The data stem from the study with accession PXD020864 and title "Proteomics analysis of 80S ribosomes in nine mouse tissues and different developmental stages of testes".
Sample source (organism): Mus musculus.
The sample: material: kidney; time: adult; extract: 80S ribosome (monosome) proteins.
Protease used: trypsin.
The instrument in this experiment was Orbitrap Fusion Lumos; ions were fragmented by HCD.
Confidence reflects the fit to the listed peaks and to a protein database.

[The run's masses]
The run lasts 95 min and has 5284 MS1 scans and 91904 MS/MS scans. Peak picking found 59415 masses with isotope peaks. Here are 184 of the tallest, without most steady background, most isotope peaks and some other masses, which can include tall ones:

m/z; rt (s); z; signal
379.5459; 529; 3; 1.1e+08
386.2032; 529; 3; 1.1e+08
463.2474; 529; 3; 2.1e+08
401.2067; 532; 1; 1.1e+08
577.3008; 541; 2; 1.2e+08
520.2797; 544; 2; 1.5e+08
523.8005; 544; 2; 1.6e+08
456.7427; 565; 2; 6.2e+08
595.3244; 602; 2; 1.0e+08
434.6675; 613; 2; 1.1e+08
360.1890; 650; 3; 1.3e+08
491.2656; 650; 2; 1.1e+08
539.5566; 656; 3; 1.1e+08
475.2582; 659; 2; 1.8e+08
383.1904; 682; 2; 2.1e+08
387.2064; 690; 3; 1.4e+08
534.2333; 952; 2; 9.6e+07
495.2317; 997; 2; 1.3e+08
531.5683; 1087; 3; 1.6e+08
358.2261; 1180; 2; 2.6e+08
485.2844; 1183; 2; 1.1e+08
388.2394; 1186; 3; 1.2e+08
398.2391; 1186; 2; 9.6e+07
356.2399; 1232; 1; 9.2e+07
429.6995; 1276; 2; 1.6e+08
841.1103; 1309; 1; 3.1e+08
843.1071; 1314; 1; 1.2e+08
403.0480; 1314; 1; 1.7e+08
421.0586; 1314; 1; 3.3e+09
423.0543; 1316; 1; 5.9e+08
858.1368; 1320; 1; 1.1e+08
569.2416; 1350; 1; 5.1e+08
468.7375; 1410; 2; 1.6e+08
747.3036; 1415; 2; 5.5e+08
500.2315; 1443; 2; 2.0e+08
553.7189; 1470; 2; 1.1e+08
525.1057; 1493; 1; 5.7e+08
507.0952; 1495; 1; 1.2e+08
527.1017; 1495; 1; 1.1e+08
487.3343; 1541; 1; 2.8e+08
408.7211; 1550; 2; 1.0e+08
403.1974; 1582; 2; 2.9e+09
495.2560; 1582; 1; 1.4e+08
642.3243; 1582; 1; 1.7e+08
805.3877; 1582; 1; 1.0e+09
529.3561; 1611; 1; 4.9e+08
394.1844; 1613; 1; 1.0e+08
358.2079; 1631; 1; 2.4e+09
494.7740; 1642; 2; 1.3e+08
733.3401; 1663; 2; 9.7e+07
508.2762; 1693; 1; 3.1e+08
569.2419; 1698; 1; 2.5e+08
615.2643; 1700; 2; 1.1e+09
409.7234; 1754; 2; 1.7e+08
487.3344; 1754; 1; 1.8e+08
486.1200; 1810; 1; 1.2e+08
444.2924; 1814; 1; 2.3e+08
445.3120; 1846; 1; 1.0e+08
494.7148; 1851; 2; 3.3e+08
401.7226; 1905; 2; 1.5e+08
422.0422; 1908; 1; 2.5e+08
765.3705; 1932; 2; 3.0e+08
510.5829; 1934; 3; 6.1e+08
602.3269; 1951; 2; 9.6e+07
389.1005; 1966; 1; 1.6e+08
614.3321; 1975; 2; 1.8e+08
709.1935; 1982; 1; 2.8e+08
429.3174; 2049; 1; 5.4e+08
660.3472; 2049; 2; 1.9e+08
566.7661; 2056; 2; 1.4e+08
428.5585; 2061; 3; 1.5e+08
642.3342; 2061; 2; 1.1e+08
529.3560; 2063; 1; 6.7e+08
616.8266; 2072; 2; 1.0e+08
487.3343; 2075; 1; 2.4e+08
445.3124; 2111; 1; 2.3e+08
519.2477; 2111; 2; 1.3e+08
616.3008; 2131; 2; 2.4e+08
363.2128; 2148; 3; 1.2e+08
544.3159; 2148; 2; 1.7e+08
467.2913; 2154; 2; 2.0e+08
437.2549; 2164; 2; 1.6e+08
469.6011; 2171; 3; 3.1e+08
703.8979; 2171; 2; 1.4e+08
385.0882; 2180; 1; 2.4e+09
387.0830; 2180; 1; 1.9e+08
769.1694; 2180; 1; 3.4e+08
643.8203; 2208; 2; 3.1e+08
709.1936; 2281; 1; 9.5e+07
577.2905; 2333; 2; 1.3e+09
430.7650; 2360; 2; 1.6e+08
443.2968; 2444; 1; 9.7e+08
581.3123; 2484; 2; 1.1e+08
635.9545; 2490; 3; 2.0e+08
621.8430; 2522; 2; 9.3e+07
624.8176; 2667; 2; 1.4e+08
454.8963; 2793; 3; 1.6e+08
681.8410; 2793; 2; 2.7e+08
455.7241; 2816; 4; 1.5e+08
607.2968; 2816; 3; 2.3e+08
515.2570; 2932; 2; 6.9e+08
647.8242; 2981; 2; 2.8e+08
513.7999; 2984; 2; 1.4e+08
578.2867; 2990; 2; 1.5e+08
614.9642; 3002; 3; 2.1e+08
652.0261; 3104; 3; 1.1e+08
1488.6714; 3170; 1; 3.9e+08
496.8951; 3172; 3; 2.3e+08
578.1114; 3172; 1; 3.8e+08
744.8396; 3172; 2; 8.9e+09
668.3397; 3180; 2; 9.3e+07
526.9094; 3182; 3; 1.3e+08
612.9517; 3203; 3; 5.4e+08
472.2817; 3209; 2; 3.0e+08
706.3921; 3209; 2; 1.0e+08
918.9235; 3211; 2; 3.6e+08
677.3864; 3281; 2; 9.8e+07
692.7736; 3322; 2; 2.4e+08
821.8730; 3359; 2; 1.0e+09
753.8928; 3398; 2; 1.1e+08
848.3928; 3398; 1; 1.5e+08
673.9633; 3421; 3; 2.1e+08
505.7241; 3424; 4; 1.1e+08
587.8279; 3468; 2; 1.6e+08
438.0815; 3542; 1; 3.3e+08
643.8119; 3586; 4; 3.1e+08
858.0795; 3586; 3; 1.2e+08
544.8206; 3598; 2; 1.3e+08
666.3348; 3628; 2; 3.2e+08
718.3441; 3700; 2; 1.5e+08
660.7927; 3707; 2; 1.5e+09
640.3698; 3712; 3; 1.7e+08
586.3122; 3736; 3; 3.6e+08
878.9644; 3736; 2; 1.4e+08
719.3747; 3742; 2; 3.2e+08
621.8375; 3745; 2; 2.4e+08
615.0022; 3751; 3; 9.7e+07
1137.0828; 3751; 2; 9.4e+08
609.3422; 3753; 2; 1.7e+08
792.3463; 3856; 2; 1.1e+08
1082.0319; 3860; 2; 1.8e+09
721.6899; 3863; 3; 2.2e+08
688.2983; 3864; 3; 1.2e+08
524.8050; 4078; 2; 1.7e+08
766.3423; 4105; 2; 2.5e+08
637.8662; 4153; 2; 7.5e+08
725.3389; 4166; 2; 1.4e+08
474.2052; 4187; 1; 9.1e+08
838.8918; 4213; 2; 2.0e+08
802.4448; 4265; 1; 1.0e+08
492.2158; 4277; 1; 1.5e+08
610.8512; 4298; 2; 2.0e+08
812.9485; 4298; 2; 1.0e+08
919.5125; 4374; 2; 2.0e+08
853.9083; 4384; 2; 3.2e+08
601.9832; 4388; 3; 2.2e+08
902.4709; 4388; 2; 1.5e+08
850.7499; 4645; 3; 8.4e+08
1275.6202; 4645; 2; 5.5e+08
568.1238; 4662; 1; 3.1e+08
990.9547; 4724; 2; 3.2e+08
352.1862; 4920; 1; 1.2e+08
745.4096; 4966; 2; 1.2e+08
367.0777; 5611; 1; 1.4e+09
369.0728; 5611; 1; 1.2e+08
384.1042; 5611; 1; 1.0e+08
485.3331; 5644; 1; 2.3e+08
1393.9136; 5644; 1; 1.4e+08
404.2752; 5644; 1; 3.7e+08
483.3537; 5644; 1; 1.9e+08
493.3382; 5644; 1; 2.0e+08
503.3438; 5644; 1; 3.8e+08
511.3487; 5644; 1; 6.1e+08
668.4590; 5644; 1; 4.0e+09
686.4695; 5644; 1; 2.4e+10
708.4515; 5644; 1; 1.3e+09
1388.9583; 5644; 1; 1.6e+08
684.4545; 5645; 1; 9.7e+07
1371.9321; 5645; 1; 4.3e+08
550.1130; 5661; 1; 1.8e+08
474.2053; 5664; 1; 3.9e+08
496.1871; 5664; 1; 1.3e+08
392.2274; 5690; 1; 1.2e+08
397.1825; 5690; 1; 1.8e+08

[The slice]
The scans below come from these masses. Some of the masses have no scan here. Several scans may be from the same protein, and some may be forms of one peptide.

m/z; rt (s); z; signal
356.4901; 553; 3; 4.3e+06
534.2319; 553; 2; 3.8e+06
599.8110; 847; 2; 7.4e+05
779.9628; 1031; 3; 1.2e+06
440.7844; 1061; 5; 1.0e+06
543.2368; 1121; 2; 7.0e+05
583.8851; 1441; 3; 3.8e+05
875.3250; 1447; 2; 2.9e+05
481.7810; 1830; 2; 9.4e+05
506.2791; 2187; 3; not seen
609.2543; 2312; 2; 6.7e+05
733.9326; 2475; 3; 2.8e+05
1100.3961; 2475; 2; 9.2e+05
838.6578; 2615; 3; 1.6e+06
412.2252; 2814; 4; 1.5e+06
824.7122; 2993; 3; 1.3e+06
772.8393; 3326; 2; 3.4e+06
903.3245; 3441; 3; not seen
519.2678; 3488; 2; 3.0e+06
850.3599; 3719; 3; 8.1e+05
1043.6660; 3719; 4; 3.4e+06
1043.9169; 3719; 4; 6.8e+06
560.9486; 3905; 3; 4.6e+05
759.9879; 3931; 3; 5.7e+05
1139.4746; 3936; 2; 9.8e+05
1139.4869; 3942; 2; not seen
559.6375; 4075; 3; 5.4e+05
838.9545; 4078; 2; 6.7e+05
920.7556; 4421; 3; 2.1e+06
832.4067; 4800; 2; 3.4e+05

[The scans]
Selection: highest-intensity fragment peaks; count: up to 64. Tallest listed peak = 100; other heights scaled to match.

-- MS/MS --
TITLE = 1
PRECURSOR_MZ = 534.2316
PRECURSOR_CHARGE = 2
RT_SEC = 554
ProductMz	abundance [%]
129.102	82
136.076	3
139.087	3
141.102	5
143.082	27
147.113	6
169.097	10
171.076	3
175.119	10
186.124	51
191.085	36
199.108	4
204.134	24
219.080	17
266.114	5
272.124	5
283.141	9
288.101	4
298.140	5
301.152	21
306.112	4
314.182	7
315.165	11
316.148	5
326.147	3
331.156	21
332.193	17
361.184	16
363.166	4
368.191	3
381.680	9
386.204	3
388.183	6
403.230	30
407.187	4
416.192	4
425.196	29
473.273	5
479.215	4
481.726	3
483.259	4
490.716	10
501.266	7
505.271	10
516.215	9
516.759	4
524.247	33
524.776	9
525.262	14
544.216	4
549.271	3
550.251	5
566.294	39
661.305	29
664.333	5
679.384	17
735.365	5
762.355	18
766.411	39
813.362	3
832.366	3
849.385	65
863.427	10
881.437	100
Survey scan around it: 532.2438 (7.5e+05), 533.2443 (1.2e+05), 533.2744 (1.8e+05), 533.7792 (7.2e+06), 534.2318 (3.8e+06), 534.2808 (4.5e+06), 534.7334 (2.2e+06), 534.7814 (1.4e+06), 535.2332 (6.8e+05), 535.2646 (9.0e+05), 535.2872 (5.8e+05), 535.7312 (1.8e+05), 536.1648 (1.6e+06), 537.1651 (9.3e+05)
Possible sequences:
* SMSTHYGER: high, 99%
Annotated peaks:
175.12  y1+
361.18  y3+
524.25  y4+
661.31  y5+
331.16  y5++
762.36  y6+
381.68  y6++
849.39  y7+
425.20  y7++
490.72  y8++
219.08  b2+
306.11  b3+
544.22  b5+
832.37  y7-NH3+
416.19  y7-H2O++
288.10  b3-H2O+
191.09  a2+
326.15  internal STH
136.08  immonium Y
Probable co-eluting peptide: GKDSLYAQGK [z=2] - y1+ 147.11, b2+ 186.12, y2+ 204.13, b3+ 301.15, y3+ 332.19, b4+ 388.18, y4+ 403.23, b5+ 501.27, y5+ 566.29, b6+ 664.33, b7+ 735.37, y7+ 766.41, b8+ 863.43, y8+ 881.44

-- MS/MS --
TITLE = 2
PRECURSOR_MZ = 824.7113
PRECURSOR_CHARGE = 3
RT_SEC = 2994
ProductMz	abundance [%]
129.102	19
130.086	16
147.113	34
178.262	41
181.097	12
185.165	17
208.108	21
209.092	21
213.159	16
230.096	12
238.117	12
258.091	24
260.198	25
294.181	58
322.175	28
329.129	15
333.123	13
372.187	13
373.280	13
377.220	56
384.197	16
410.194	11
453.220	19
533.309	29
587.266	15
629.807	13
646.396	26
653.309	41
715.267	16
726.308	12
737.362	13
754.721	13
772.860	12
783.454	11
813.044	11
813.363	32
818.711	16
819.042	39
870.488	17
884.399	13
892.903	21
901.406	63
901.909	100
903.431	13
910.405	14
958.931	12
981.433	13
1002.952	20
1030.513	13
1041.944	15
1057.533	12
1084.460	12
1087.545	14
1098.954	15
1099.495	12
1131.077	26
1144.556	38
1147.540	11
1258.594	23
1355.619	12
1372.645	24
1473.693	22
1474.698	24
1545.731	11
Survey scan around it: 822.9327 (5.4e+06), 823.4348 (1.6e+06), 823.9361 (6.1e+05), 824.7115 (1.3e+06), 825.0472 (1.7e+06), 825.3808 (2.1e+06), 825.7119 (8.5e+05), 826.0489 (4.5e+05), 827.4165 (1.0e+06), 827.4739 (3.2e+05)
Possible sequences:
* QPIMSNPC(cam)ATNNGGC(cam)SHLC(cam)LIK: high, 99%
Annotated peaks:
147.11  y1+
260.20  y2+
373.28  y3+
533.31  y4+
646.40  y5+
783.45  y6+
870.49  y7+
1030.51  y8+
1087.55  y9+
1144.56  y10+
1258.59  y11+
629.81  y11++
1372.65  y12+
1473.69  y13+
737.36  y13++
772.86  y14++
901.41  y16++
129.10  y1-H2O+
130.09  y1-NH3+
1355.62  y12-NH3+
892.90  y16-NH3++
208.11  b2-H2O+
209.09  b2-NH3+
322.18  b3-NH3+
453.22  b4-NH3+
653.31  b6-H2O+
910.41  b8-H2O+
981.43  b9-H2O+
818.71  parent-H2O+++
819.04  parent-NH3+++
230.10  internal PC(cam)-CO
258.09  internal PC(cam)
329.13  internal PC(cam)A
333.12  internal MSN
901.91  y16++ isotope
1474.70  y13+ isotope

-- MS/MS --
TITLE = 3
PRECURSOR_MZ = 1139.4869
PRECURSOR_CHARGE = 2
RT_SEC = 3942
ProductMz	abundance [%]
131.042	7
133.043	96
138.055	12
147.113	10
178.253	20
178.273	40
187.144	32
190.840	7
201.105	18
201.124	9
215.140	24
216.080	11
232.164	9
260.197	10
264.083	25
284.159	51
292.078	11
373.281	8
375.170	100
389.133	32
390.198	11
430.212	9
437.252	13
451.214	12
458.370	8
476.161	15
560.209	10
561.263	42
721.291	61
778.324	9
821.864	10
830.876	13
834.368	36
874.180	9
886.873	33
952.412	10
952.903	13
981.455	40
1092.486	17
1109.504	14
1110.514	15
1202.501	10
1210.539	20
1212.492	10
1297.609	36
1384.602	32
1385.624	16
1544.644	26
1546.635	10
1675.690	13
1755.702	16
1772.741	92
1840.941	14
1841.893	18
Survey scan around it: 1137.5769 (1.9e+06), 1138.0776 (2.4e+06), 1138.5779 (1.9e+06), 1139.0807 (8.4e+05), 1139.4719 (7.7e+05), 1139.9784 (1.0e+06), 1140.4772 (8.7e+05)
Possible sequences:
* TLC(cam)MPMC(cam)SSTQFLC(cam)GNNEK: fairly high, 90%
Annotated peaks:
147.11  y1+
390.20  y3+
561.26  y5+
721.29  y6+
834.37  y7+
981.46  y8+
1109.50  y9+
1210.54  y10+
1384.60  y12+
1544.64  y13+
1675.69  y14+
1772.74  y15+
886.87  y15++
215.14  b2+
375.17  b3+
1092.49  y9-NH3+
1755.70  y15-NH3+
187.14  a2+
264.08  internal C(cam)M-CO
292.08  internal C(cam)M
389.13  internal C(cam)MP
476.16  internal PMC(cam)S
133.04  immonium C(cam)
1110.51  y9+ isotope

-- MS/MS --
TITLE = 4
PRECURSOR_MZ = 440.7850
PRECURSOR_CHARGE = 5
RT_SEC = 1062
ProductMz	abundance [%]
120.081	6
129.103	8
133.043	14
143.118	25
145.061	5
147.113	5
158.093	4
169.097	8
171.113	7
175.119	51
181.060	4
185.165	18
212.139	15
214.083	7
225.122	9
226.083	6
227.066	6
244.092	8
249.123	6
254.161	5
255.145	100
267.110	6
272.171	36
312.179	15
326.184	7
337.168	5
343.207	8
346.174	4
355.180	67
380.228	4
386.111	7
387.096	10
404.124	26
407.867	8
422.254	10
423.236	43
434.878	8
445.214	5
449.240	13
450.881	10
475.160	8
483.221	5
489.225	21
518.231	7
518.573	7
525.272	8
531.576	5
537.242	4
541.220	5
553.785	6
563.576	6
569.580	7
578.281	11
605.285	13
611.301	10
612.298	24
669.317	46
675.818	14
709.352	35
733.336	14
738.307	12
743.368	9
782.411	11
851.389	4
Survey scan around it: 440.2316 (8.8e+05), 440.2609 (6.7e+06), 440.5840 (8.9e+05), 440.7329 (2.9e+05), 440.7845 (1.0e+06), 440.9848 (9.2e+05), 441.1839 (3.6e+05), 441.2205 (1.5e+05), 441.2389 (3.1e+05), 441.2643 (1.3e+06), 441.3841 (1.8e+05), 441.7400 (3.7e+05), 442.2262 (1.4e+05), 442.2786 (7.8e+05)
Possible sequences:
* QDC(cam)ADGSDEDRVLC(cam)EHHR isolated at M+1: high, 99%
Annotated peaks:
175.12  y1+
312.18  y2+
449.24  y3+
225.12  y3++
578.28  y4+
738.31  y5+
851.39  y6+
553.79  y8++
611.30  y9++
407.87  y9+++
675.82  y10++
450.88  y10+++
733.34  y11++
489.23  y11+++
518.23  y12+++
537.24  y13+++
244.09  b2+
404.12  b3+
475.16  b4+
158.09  y1-NH3+
226.08  b2-H2O+
227.07  b2-NH3+
386.11  b3-H2O+
387.10  b3-NH3+
133.04  immonium C(cam)

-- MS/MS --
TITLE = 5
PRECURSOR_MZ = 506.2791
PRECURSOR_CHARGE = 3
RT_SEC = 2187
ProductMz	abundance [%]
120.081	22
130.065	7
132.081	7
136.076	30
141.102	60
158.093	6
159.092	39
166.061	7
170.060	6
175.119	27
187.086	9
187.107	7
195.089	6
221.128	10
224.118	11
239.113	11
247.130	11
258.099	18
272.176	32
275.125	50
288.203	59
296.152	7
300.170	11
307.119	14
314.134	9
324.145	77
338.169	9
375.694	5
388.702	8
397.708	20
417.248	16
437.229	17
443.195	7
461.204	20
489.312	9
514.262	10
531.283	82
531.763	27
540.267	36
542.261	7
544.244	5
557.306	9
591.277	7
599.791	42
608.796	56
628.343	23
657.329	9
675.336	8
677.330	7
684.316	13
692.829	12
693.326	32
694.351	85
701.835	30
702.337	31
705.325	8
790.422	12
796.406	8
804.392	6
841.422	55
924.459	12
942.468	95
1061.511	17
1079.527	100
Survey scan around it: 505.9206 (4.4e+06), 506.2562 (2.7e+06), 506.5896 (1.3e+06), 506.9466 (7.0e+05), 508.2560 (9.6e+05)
Possible sequences:
* RAESLAVDWVSRK: fairly high, 90%
Annotated peaks:
489.31  y4+
790.42  y6+
557.31  b5+
628.34  b6+
540.27  b5-NH3+
159.09  immonium W

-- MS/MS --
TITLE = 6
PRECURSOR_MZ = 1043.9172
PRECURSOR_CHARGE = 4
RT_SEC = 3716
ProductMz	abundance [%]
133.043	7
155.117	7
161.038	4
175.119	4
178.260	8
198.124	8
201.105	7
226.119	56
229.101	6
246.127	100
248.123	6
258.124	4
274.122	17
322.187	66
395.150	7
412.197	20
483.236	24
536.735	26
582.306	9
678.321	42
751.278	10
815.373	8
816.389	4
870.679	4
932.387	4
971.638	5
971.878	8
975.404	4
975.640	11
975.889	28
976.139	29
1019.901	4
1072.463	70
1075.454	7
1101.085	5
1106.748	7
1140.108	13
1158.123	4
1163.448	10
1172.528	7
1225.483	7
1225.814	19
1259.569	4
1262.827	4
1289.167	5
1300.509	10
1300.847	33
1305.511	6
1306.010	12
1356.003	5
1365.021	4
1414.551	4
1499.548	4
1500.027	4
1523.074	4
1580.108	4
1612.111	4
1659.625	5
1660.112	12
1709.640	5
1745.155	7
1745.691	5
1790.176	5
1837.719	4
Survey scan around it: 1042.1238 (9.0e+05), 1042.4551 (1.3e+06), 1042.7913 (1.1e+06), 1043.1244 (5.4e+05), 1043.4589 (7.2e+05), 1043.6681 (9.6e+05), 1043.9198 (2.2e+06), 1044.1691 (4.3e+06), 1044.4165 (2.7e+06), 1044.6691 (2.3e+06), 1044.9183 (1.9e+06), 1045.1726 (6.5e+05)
Possible sequences:
* C(cam)IPQWAVC(cam)NGFDDC(cam)RDN(deam)SDEQGC(cam)ESVPC(cam)HPSGDFR: very low, 35%
* C(cam)IPQWAVC(cam)NGFDDC(cam)RDNSDEQGC(cam)ESVPC(cam)HPSGDFR isolated at M+1: very low, 20%
* C(cam)IPQWAVC(cam)N(deam)GFDDC(cam)RDNSDEQGC(cam)ESVPC(cam)HPSGDFR: very low, 20%
* C(cam)IPQWAVC(cam)NGFDDC(cam)RDNSDEQ(deam)GC(cam)ESVPC(cam)HPSGDFR: very low, 10%
* something unlisted: very low, 15%
Annotated peaks (first sequence):
175.12  y1+
322.19  y2+
678.32  y6+
815.37  y7+
975.40  y8+
1072.46  y9+
536.74  y9++
1225.48  y21++
1305.51  y22++
870.68  y22+++
1659.63  y28++
1106.75  y28+++
1163.45  y30+++
1837.72  y31++
1300.51  y33+++
975.64  y33++++
274.12  b2+
133.04  a1+
246.13  a2+
198.12  internal PQ-CO
226.12  internal PQ
258.12  internal WA
395.15  internal PC(cam)H
412.20  internal PQW
483.24  internal PQWA
582.31  internal PQWAV
975.89  y33++++ isotope
976.14  y33++++ 2nd isotope
1300.85  y33+++ isotope
1306.01  y22++ isotope
1660.11  y28++ isotope

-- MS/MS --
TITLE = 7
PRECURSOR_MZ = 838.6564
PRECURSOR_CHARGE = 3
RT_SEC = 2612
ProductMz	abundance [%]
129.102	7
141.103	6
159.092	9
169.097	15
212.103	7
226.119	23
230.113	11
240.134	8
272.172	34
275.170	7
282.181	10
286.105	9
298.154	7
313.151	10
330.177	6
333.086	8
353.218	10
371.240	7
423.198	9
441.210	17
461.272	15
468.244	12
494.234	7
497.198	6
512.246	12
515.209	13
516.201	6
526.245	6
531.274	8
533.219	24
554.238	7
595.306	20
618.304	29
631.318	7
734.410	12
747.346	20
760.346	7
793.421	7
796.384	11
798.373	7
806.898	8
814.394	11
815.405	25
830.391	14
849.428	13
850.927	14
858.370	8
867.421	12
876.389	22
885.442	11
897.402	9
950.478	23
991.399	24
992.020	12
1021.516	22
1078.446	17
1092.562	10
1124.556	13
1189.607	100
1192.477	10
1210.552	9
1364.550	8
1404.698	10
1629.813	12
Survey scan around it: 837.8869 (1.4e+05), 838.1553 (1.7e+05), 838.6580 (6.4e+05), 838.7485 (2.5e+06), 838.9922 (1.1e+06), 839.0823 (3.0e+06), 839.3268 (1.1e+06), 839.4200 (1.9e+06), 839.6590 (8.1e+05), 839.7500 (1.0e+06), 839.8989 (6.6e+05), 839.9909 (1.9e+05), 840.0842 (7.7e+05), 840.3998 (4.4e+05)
Possible sequences:
* WKC(cam)DGIDDC(cam)GDNSDEESC(cam)VPR: high, 99%
Annotated peaks:
272.17  y2+
371.24  y3+
531.27  y4+
618.30  y5+
747.35  y6+
876.39  y7+
1078.45  y9+
1364.55  y12+
760.35  b6+
858.37  y7-H2O+
298.15  b2-NH3+
333.09  internal C(cam)DG
159.09  immonium W
Probable co-eluting peptide: DSTQTPAIAPQSQPAATDSSVSVQK [z=3] - y2+ 275.17, y4+ 461.27, b5+ 533.22, y7+ 734.41, b8+ 814.39, y8+ 849.43, y9+ 950.48, y10+ 1021.52, y12+ 1189.61, y14+ 1404.70, y16+ 1629.81

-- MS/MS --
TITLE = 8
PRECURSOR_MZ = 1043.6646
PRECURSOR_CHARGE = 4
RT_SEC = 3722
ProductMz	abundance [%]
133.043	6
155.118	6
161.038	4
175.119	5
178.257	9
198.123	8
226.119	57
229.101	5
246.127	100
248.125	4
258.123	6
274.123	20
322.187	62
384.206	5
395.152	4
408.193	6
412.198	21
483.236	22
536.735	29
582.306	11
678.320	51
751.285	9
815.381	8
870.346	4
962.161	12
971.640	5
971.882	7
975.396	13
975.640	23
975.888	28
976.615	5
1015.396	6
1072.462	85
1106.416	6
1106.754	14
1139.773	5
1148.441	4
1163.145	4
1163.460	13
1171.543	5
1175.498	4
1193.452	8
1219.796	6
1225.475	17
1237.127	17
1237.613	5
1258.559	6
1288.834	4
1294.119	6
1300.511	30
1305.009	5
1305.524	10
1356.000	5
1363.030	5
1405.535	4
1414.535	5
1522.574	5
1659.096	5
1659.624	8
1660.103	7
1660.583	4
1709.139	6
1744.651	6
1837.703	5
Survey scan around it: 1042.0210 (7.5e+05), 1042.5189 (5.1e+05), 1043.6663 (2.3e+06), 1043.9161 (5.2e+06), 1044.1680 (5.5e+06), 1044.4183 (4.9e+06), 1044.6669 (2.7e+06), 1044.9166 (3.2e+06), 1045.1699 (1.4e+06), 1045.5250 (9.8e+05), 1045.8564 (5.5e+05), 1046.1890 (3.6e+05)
Possible sequences:
* C(cam)IPQWAVC(cam)NGFDDC(cam)RDNSDEQGC(cam)ESVPC(cam)HPSGDFR: fairly high, 90%
Annotated peaks:
175.12  y1+
322.19  y2+
678.32  y6+
815.38  y7+
408.19  y7++
1072.46  y9+
536.74  y9++
1171.54  y10+
1258.56  y11+
1305.01  y22++
870.35  y22+++
1106.42  y28+++
274.12  b2+
133.04  a1+
246.13  a2+
198.12  internal PQ-CO
226.12  internal PQ
258.12  internal WA
395.15  internal PC(cam)H
412.20  internal PQW
483.24  internal PQWA
582.31  internal PQWAV
1106.75  y28+++ isotope

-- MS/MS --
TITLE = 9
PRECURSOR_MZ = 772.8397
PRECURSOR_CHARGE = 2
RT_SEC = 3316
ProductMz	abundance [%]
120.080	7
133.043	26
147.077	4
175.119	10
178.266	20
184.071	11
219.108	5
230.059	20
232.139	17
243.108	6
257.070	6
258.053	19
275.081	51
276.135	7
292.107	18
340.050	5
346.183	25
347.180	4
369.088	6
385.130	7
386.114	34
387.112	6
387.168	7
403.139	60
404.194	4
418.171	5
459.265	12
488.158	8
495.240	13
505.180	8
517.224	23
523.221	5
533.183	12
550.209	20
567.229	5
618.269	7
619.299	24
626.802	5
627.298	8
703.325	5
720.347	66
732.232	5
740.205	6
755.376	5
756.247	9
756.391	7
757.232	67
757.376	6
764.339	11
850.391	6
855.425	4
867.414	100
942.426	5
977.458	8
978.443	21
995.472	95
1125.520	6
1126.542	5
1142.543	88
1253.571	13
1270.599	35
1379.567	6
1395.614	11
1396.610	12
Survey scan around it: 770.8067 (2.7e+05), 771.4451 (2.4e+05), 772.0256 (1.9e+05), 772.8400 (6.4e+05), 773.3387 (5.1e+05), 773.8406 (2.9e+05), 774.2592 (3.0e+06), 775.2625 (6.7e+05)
Possible sequences:
* C(cam)NQFQFTC(cam)LNGR: high, 99%
Annotated peaks:
175.12  y1+
232.14  y2+
346.18  y3+
459.27  y4+
619.30  y5+
720.35  y6+
867.41  y7+
995.47  y8+
1142.54  y9+
1270.60  y10+
275.08  b2+
403.14  b3+
550.21  b4+
703.33  y6-NH3+
850.39  y7-NH3+
977.46  y8-H2O+
978.44  y8-NH3+
1125.52  y9-NH3+
1253.57  y10-NH3+
626.80  y10-H2O++
257.07  b2-H2O+
258.05  b2-NH3+
385.13  b3-H2O+
386.11  b3-NH3+
533.18  b4-NH3+
133.04  a1+
243.11  internal NQ
276.14  internal QF
404.19  internal QFQ
120.08  immonium F
627.30  y10-H2O++ isotope

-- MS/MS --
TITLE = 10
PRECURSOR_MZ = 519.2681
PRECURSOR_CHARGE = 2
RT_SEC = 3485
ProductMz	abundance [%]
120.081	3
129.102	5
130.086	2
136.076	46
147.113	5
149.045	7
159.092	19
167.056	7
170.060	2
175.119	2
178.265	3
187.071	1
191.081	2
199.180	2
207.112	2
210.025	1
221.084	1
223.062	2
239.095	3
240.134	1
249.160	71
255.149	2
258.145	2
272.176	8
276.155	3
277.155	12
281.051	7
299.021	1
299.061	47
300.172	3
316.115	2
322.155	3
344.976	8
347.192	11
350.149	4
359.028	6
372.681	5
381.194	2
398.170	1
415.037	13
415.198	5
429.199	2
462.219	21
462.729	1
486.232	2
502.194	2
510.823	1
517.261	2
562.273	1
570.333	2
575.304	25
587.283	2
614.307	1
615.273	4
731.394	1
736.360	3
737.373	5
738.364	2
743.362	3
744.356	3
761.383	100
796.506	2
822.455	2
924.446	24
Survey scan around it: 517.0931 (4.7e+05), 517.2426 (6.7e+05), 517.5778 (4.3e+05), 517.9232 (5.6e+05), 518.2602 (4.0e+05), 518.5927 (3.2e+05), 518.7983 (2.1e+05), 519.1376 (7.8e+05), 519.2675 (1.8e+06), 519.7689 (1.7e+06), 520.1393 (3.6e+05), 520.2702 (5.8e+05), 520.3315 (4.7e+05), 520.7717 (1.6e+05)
Possible sequences:
* LYWIDAEK: high, 99%
Annotated peaks:
147.11  y1+
276.16  y2+
347.19  y3+
462.22  y4+
575.30  y5+
761.38  y6+
381.19  y6++
924.45  y7+
462.73  y7++
277.16  b2+
129.10  y1-H2O+
130.09  y1-NH3+
258.15  y2-H2O+
744.36  y6-NH3+
372.68  y6-NH3++
249.16  a2+
187.07  internal DA
272.18  internal WI-CO
300.17  internal WI
316.12  internal DAE
322.16  internal YW-CO
350.15  internal YW
415.20  internal WID
429.20  internal IDAE
486.23  internal WIDA
136.08  immonium Y
159.09  immonium W

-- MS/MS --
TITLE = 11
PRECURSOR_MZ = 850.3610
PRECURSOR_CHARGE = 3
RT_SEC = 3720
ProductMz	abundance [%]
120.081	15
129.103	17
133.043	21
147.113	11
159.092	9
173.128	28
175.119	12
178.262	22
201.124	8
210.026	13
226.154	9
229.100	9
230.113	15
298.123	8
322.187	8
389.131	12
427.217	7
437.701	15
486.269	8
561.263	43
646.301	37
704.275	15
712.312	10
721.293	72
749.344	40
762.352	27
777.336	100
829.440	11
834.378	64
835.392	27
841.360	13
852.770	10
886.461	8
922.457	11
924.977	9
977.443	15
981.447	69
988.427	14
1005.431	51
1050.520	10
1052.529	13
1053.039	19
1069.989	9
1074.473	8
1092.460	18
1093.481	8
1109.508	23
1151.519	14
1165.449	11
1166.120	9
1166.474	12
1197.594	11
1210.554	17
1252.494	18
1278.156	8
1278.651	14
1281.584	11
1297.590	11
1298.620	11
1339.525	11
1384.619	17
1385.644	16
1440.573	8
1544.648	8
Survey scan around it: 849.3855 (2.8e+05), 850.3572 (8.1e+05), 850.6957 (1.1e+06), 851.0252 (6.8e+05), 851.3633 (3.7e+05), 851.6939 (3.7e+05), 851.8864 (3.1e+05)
Compared with scan 3, the neutral mass is about 271.10 Da heavier. Recurring here: scan 3's y5+, y6+, y7+, y8+, y9+, y10+, y12+ and y13+.
Possible sequences:
* DRTLC(cam)MPMC(cam)SSTQFLC(cam)GNNEK: high, 99%
Annotated peaks:
147.11  y1+
561.26  y5+
721.29  y6+
834.38  y7+
981.45  y8+
1109.51  y9+
1210.55  y10+
1297.59  y11+
1384.62  y12+
1544.65  y13+
486.27  b4+
646.30  b5+
777.34  b6+
437.70  b7++
1005.43  b8+
1252.49  b10+
1339.53  b11+
1440.57  b12+
129.10  y1-H2O+
749.34  a6+
977.44  a8+
229.10  internal MP
230.11  internal TQ
389.13  internal C(cam)MP
120.08  immonium F
133.04  immonium C(cam)

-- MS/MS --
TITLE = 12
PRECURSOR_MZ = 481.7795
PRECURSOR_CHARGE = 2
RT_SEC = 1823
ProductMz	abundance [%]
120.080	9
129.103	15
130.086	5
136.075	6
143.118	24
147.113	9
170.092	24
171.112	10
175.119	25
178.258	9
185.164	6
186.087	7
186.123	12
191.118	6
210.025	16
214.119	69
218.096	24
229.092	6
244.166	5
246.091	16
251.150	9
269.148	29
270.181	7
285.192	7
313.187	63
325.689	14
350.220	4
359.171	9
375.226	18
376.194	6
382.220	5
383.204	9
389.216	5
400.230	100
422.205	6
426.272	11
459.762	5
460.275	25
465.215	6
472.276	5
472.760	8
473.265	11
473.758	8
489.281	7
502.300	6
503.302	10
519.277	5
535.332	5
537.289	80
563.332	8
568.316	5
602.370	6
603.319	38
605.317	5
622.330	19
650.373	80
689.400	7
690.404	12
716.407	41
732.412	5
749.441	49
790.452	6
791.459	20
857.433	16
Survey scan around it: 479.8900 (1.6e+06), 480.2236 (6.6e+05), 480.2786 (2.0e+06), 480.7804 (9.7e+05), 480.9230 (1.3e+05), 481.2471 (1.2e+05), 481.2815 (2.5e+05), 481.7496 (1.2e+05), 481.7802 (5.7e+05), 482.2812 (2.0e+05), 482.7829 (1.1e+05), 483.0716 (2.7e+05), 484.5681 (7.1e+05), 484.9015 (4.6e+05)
Possible sequences:
* (carb)-GIVLHPQR: fairly high, 90%
Annotated peaks:
175.12  y1+
400.23  y3+
537.29  y4+
269.15  y4++
650.37  y5+
325.69  y5++
749.44  y6+
375.23  y6++
214.12  b2+
313.19  b3+
426.27  b4+
563.33  b5+
382.22  y3-H2O+
383.20  y3-NH3+
519.28  y4-H2O+
732.41  y6-NH3+
186.12  a2+
285.19  a3+
535.33  a5+
473.27  parent-NH3++
251.15  internal LH
350.22  internal VLH

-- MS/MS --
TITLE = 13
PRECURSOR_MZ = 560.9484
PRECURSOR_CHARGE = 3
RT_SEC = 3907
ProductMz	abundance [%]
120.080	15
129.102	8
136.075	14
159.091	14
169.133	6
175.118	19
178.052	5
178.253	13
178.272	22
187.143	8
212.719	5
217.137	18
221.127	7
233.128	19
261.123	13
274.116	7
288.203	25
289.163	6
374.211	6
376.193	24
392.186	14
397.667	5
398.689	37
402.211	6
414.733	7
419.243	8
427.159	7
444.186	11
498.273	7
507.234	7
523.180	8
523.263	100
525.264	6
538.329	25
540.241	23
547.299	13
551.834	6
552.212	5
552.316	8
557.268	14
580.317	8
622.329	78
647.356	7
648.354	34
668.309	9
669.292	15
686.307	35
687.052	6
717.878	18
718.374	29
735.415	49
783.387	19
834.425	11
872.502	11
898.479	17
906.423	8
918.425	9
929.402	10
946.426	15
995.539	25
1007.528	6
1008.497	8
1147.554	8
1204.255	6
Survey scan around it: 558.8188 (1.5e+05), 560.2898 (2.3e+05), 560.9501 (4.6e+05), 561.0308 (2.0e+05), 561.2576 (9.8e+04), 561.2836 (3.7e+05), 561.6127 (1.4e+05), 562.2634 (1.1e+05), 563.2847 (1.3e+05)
Possible sequences:
* QNSNIEPYLVFSNR: high, 99%
Annotated peaks:
175.12  y1+
289.16  y2+
376.19  y3+
523.26  y4+
622.33  y5+
735.42  y6+
898.48  y7+
995.54  y8+
498.27  y8++
444.19  b4+
557.27  b5+
686.31  b6+
946.43  b8+
427.16  b4-NH3+
540.24  b5-NH3+
668.31  b6-H2O+
669.29  b6-NH3+
929.40  b8-NH3+
233.13  internal PY-CO
261.12  internal PY
120.08  immonium F
136.08  immonium Y

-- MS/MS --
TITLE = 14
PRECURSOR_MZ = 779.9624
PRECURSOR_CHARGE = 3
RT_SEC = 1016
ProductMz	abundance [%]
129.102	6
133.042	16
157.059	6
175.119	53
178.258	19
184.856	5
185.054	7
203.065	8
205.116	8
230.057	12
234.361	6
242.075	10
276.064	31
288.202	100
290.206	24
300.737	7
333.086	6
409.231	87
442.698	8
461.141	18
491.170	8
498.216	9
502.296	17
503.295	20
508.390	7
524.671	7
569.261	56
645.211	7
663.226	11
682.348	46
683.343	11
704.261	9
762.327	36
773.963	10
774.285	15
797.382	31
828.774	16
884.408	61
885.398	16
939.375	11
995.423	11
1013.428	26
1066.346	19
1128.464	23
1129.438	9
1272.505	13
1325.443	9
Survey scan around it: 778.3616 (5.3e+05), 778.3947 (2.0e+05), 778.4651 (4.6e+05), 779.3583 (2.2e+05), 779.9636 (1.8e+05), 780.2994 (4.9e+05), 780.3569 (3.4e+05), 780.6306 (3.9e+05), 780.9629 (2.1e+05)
Possible sequences:
* C(cam)DGQKDC(cam)SDGSDESDLC(cam)PHR: high, 99%
Annotated peaks:
175.12  y1+
409.23  y3+
205.12  y3++
569.26  y4+
682.35  y5+
797.38  y6+
884.41  y7+
442.70  y7++
1013.43  y8+
1128.46  y9+
1272.51  y11+
939.38  y16++
276.06  b2+
333.09  b3+
461.14  b4+
704.26  b6+
1066.35  b9+
1325.44  b12+
663.23  b12++
828.77  b15++
995.42  y8-H2O+
498.22  y8-H2O++
524.67  b9-H2O++
133.04  a1+
773.96  parent-H2O+++
774.29  parent-NH3+++
185.05  internal SD-H2O
203.07  internal SD

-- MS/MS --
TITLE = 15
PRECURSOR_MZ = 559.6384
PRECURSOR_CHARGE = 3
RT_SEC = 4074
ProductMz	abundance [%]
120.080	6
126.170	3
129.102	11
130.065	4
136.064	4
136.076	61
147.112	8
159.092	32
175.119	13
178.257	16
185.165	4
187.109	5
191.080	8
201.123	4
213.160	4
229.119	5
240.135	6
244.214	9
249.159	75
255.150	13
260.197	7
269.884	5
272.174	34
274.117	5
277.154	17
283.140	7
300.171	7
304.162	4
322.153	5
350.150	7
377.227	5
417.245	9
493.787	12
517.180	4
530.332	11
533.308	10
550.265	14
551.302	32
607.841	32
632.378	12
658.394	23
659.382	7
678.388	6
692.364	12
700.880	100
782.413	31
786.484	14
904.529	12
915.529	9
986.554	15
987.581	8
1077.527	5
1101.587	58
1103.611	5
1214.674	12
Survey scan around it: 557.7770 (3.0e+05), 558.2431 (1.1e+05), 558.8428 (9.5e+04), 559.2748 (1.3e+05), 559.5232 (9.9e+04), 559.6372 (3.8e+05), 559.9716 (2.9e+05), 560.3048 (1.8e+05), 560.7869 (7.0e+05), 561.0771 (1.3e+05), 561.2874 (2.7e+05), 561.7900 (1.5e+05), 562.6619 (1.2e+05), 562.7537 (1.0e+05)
Relative to scan 10, the neutral mass is about 639.37 Da heavier. Recurring here: scan 10's b2+. Moved by the same mass: scan 10's y1+ to 786.48 (y6+ here), y2+ to 915.53 (y7+ here), y3+ to 986.55 (y8+ here), y4+ to 1101.59 (y9+ here), y5+ to 1214.67 (y10+ here).
Possible sequences:
* LYWIDAEKQIIER: high, 99%
Annotated peaks:
175.12  y1+
304.16  y2+
417.25  y3+
530.33  y4+
658.39  y5+
786.48  y6+
915.53  y7+
986.55  y8+
493.79  y8++
1101.59  y9+
551.30  y9++
1214.67  y10+
607.84  y10++
700.88  y11++
782.41  y12++
277.15  b2+
692.36  y11-NH3++
249.16  a2+
201.12  internal ID-CO
229.12  internal ID
272.17  internal WI-CO
300.17  internal WI
322.15  internal YW-CO
350.15  internal YW
136.08  immonium Y
159.09  immonium W

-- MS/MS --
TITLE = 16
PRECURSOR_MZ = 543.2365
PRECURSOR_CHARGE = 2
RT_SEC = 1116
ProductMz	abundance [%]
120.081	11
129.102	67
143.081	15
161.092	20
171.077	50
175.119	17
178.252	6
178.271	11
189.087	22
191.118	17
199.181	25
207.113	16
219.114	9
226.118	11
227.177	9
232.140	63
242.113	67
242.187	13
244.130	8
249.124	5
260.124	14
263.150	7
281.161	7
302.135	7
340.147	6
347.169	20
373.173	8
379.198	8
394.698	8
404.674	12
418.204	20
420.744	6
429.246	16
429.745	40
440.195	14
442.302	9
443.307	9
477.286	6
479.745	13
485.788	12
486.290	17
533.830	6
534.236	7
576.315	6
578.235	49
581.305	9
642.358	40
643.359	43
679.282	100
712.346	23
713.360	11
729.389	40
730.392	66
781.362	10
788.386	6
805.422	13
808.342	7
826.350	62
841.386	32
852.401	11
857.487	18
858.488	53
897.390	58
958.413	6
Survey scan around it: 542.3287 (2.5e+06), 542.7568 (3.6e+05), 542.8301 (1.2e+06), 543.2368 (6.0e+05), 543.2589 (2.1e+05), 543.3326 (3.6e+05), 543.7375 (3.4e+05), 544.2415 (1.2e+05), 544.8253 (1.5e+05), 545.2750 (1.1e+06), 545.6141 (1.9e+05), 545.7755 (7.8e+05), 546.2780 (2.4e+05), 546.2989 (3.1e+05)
Possible sequences:
* STAFTC(cam)AN(deam)GR: high, 99%
Annotated peaks:
175.12  y1+
232.14  y2+
347.17  y3+
418.20  y4+
578.24  y5+
679.28  y6+
340.15  y6++
826.35  y7+
897.39  y8+
189.09  b2+
260.12  b3+
808.34  y7-H2O+
404.67  y7-H2O++
440.20  y8-H2O++
171.08  b2-H2O+
242.11  b3-H2O+
161.09  a2+
534.24  parent-H2O++
191.12  internal AF-CO
219.11  internal AF
249.12  internal FT
120.08  immonium F

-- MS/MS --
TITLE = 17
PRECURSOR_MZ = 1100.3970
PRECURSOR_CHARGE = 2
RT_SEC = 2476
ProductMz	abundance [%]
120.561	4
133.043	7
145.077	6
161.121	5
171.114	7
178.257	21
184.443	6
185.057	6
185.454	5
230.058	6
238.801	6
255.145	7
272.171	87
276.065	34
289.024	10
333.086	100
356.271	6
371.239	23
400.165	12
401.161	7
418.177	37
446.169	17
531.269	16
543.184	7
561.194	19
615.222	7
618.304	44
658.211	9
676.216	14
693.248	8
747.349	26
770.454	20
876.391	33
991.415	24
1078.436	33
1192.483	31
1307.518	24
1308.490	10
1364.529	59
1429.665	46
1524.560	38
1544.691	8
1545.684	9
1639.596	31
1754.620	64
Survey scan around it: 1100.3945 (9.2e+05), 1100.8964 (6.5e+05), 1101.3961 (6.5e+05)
Against scan 7, this peptide measures about 314.17 Da lighter. Recurring here: scan 7's y2+, y3+, y4+, y5+, y6+, y7+, y9+ and y12+. Shifted by that mass: that scan's b6+ to 446.17 (b4+ here).
Possible sequences:
* C(cam)DGIDDC(cam)GDNSDEESC(cam)VPR: high, 99%
Annotated peaks:
272.17  y2+
371.24  y3+
531.27  y4+
618.30  y5+
747.35  y6+
876.39  y7+
991.42  y8+
1078.44  y9+
1192.48  y10+
1307.52  y11+
1364.53  y12+
1524.56  y13+
1639.60  y14+
1754.62  y15+
276.07  b2+
333.09  b3+
446.17  b4+
561.19  b5+
676.22  b6+
255.15  y2-NH3+
543.18  b5-H2O+
658.21  b6-H2O+
133.04  a1+
418.18  a4+
171.11  internal GI

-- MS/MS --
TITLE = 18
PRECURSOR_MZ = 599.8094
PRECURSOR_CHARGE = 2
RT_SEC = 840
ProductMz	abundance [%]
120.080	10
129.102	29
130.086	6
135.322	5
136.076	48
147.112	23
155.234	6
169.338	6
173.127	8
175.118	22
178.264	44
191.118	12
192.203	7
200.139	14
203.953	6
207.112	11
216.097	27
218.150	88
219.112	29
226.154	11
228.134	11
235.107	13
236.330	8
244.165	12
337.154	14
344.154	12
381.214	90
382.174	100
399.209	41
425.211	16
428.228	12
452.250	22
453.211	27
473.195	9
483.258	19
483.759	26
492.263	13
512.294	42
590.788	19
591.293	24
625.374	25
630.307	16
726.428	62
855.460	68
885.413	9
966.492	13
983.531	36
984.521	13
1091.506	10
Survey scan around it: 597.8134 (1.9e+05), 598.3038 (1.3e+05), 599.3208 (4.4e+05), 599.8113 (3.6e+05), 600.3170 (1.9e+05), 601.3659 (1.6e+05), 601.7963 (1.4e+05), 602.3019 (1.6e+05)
Possible sequences:
* TNQETIISHR: high, 99%
Annotated peaks:
175.12  y1+
399.21  y3+
512.29  y4+
625.37  y5+
726.43  y6+
855.46  y7+
983.53  y8+
492.26  y8++
216.10  b2+
344.15  b3+
473.20  b4+
966.49  y8-NH3+
483.26  y8-H2O++
483.76  y8-NH3++
591.29  parent-NH3++

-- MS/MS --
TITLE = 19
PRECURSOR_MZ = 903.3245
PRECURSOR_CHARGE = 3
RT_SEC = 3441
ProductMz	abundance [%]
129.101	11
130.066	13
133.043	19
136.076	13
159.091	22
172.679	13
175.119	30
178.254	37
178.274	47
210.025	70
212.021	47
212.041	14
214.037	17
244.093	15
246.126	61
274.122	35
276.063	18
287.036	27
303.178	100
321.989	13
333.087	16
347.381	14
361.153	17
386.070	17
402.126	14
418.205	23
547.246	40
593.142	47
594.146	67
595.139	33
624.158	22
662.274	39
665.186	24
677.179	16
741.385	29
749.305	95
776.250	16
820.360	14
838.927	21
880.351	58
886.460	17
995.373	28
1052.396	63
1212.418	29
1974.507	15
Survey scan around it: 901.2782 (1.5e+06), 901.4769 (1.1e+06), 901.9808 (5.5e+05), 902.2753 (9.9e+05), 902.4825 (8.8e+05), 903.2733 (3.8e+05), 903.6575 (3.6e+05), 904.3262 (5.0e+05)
Possible sequences:
* C(cam)ISSSWVC(cam)DGDNDC(cam)GDMSDEDQR: high, 99%
Annotated peaks:
175.12  y1+
303.18  y2+
418.21  y3+
547.25  y4+
662.27  y5+
749.31  y6+
880.35  y7+
995.37  y8+
1052.40  y9+
1212.42  y10+
274.12  b2+
361.15  b3+
820.36  b7+
133.04  a1+
246.13  a2+
244.09  internal DQ
276.06  internal C(cam)D
333.09  internal C(cam)DG
402.13  internal DGDN
159.09  immonium W

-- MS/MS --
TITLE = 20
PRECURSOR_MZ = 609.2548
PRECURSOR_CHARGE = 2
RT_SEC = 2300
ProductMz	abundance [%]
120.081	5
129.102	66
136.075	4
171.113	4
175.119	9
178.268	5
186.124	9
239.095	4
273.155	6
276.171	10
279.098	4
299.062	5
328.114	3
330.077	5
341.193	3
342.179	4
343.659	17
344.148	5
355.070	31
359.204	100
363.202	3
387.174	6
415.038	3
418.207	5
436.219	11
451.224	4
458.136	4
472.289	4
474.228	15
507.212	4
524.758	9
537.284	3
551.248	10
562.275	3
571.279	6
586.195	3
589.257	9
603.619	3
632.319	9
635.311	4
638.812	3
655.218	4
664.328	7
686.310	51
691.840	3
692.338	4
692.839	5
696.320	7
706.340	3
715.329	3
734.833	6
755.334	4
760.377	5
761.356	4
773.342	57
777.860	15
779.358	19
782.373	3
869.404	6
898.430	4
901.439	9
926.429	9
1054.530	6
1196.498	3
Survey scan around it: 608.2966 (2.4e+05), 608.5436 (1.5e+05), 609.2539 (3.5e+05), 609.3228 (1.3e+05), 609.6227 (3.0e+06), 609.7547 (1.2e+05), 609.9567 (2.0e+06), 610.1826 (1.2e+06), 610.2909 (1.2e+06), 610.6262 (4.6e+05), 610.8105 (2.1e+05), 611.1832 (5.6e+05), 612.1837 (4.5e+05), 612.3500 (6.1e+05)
Possible sequences:
* C(pyrocam)ADQQC(cam)IPSR: medium, 70%
* something unlisted: very low, 30%
Annotated peaks:
175.12  y1+
359.20  y3+
472.29  y4+
632.32  y5+
760.38  y6+
330.08  b3+
458.14  b4+
586.20  b5+
341.19  y3-H2O+
342.18  y3-NH3+

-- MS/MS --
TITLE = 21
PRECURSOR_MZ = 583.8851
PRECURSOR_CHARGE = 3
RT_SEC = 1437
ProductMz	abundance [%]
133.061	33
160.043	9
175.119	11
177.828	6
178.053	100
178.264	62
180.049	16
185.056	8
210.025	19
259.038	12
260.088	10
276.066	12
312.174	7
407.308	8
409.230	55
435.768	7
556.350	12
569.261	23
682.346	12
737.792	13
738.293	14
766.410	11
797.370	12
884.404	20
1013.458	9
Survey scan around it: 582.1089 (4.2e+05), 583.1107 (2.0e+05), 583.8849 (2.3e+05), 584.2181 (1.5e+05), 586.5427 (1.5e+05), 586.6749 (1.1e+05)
Against scan 14, the neutral mass is about 588.23 Da lighter. Shared peaks include scan 14's y1+, y3+, y4+, y5+, y6+ and y7+.
Possible sequences:
* DC(cam)SDGSDESDLC(cam)PHR: high, 99%
Annotated peaks:
175.12  y1+
312.17  y2+
409.23  y3+
569.26  y4+
682.35  y5+
797.37  y6+
884.40  y7+
1013.46  y8+
737.79  y13++
276.07  b2+
260.09  internal SDG
738.29  y13++ isotope

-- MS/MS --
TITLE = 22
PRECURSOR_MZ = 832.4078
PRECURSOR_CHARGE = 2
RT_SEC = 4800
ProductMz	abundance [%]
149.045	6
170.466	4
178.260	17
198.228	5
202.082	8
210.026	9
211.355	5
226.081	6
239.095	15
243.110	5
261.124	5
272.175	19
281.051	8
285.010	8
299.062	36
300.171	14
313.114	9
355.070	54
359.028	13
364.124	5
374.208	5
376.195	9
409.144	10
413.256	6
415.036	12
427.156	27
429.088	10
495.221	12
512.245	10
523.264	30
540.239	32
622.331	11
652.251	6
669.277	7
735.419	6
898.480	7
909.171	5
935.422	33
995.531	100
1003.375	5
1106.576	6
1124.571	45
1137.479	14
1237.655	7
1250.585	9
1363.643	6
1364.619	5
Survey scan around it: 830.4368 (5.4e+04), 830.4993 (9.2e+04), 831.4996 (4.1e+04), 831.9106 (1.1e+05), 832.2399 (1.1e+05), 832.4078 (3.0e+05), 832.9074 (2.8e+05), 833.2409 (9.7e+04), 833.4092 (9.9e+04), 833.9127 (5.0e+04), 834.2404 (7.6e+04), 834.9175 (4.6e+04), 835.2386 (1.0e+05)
Relative to scan 13, this peptide measures about 17.02 Da lighter. Recurring here: that scan's y3+, y4+, y5+, y6+, y7+ and y8+. Shifted by that mass: scan 13's b4+ to 427.16, b5+ to 540.24, b6+ to 669.28.
Possible sequences:
* (pyro)-QNSNIEPYLVFSNR: high, 99%
Annotated peaks:
376.20  y3+
523.26  y4+
622.33  y5+
735.42  y6+
898.48  y7+
995.53  y8+
1124.57  y9+
1237.66  y10+
226.08  b2+
313.11  b3+
427.16  b4+
540.24  b5+
669.28  b6+
409.14  b4-H2O+
652.25  b6-NH3+
512.25  a5+
202.08  internal NS
261.12  internal PY
374.21  internal PYL

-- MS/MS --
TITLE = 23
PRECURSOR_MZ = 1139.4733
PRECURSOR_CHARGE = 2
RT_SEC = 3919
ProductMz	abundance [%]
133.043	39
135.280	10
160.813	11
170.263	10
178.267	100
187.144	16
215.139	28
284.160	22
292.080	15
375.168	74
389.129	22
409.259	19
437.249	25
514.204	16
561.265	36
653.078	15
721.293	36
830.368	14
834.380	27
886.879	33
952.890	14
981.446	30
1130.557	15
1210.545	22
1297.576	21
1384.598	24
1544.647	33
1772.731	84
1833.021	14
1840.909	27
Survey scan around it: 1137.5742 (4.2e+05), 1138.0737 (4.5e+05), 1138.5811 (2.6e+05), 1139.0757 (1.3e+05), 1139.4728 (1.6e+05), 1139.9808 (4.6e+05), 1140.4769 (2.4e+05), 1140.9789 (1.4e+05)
Same precursor as scan 3 and at about the same time. The peaks in common include scan 3's y6+, y7+, y8+, y10+, y12+, y13+, y15+ and y15++.
Possible sequences:
* TLC(cam)MPMC(cam)SSTQFLC(cam)GNNEK: high, 99%
Annotated peaks:
561.27  y5+
721.29  y6+
834.38  y7+
981.45  y8+
1210.55  y10+
1297.58  y11+
1384.60  y12+
1544.65  y13+
1772.73  y15+
886.88  y15++
215.14  b2+
375.17  b3+
187.14  a2+
292.08  internal C(cam)M
389.13  internal C(cam)MP
133.04  immonium C(cam)

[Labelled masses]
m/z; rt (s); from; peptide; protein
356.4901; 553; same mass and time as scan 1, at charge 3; SMSTHYGER; Lrp2
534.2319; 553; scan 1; SMSTHYGER; Lrp2
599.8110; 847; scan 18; TNQETIISHR; Lrp2
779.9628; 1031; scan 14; C(cam)DGQKDC(cam)SDGSDESDLC(cam)PHR; Lrp2
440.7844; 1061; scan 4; QDC(cam)ADGSDEDRVLC(cam)EHHR isolated at M+1; Lrp2
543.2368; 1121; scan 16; STAFTC(cam)AN(deam)GR; Lrp2
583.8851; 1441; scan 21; DC(cam)SDGSDESDLC(cam)PHR; Lrp2
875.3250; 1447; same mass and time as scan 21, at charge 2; DC(cam)SDGSDESDLC(cam)PHR; Lrp2
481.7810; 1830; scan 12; (carb)-GIVLHPQR; Lrp2
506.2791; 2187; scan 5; RAESLAVDWVSRK; Lrp2
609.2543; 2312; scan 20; C(pyrocam)ADQQC(cam)IPSR (uncertain); Lrp2, if the peptide is right
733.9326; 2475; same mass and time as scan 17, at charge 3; C(cam)DGIDDC(cam)GDNSDEESC(cam)VPR; Lrp2
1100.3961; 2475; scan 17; C(cam)DGIDDC(cam)GDNSDEESC(cam)VPR; Lrp2
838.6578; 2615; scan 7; WKC(cam)DGIDDC(cam)GDNSDEESC(cam)VPR; Lrp2
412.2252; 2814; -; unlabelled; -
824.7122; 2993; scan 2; QPIMSNPC(cam)ATNNGGC(cam)SHLC(cam)LIK; Lrp2
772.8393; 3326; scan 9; C(cam)NQFQFTC(cam)LNGR; Lrp2
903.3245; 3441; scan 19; C(cam)ISSSWVC(cam)DGDNDC(cam)GDMSDEDQR; Lrp2
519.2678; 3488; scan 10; LYWIDAEK; Lrp2
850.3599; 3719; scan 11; DRTLC(cam)MPMC(cam)SSTQFLC(cam)GNNEK; Lrp2
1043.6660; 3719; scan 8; C(cam)IPQWAVC(cam)NGFDDC(cam)RDNSDEQGC(cam)ESVPC(cam)HPSGDFR; Lrp2
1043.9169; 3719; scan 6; C(cam)IPQWAVC(cam)NGFDDC(cam)RDN(deam)SDEQGC(cam)ESVPC(cam)HPSGDFR (modification uncertain); Lrp2
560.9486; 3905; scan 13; QNSNIEPYLVFSNR; Lrp2
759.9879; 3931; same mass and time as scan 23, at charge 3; TLC(cam)MPMC(cam)SSTQFLC(cam)GNNEK; Lrp2
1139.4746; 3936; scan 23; TLC(cam)MPMC(cam)SSTQFLC(cam)GNNEK; Lrp2
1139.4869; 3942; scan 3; TLC(cam)MPMC(cam)SSTQFLC(cam)GNNEK; Lrp2
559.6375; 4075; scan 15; LYWIDAEKQIIER; Lrp2
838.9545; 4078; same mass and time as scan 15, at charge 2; LYWIDAEKQIIER; Lrp2
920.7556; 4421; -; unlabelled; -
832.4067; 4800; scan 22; (pyro)-QNSNIEPYLVFSNR; Lrp2

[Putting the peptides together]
- Scans 1, 2, 3, 4, 5, 6, 7, 8, 9, 10, 11, 12, 13, 14, 15, 16, 17, 18, 19, 21, 22 and 23: 19 peptides of Low-density lipoprotein receptor-related protein 2 (Lrp2, A2ARV4). These scans cover residues 2701-2712, 2744-2753, 2920-2942, 3195-3208, 3243-3255, 3261-3270, 3273-3285, 3327-3334, 3464-3485, 3506-3526, 3534-3553, 3578-3595, 3694-3728, 3739-3759 and 4040-4048 of its 4660 residues. Scan 20 may belong here too.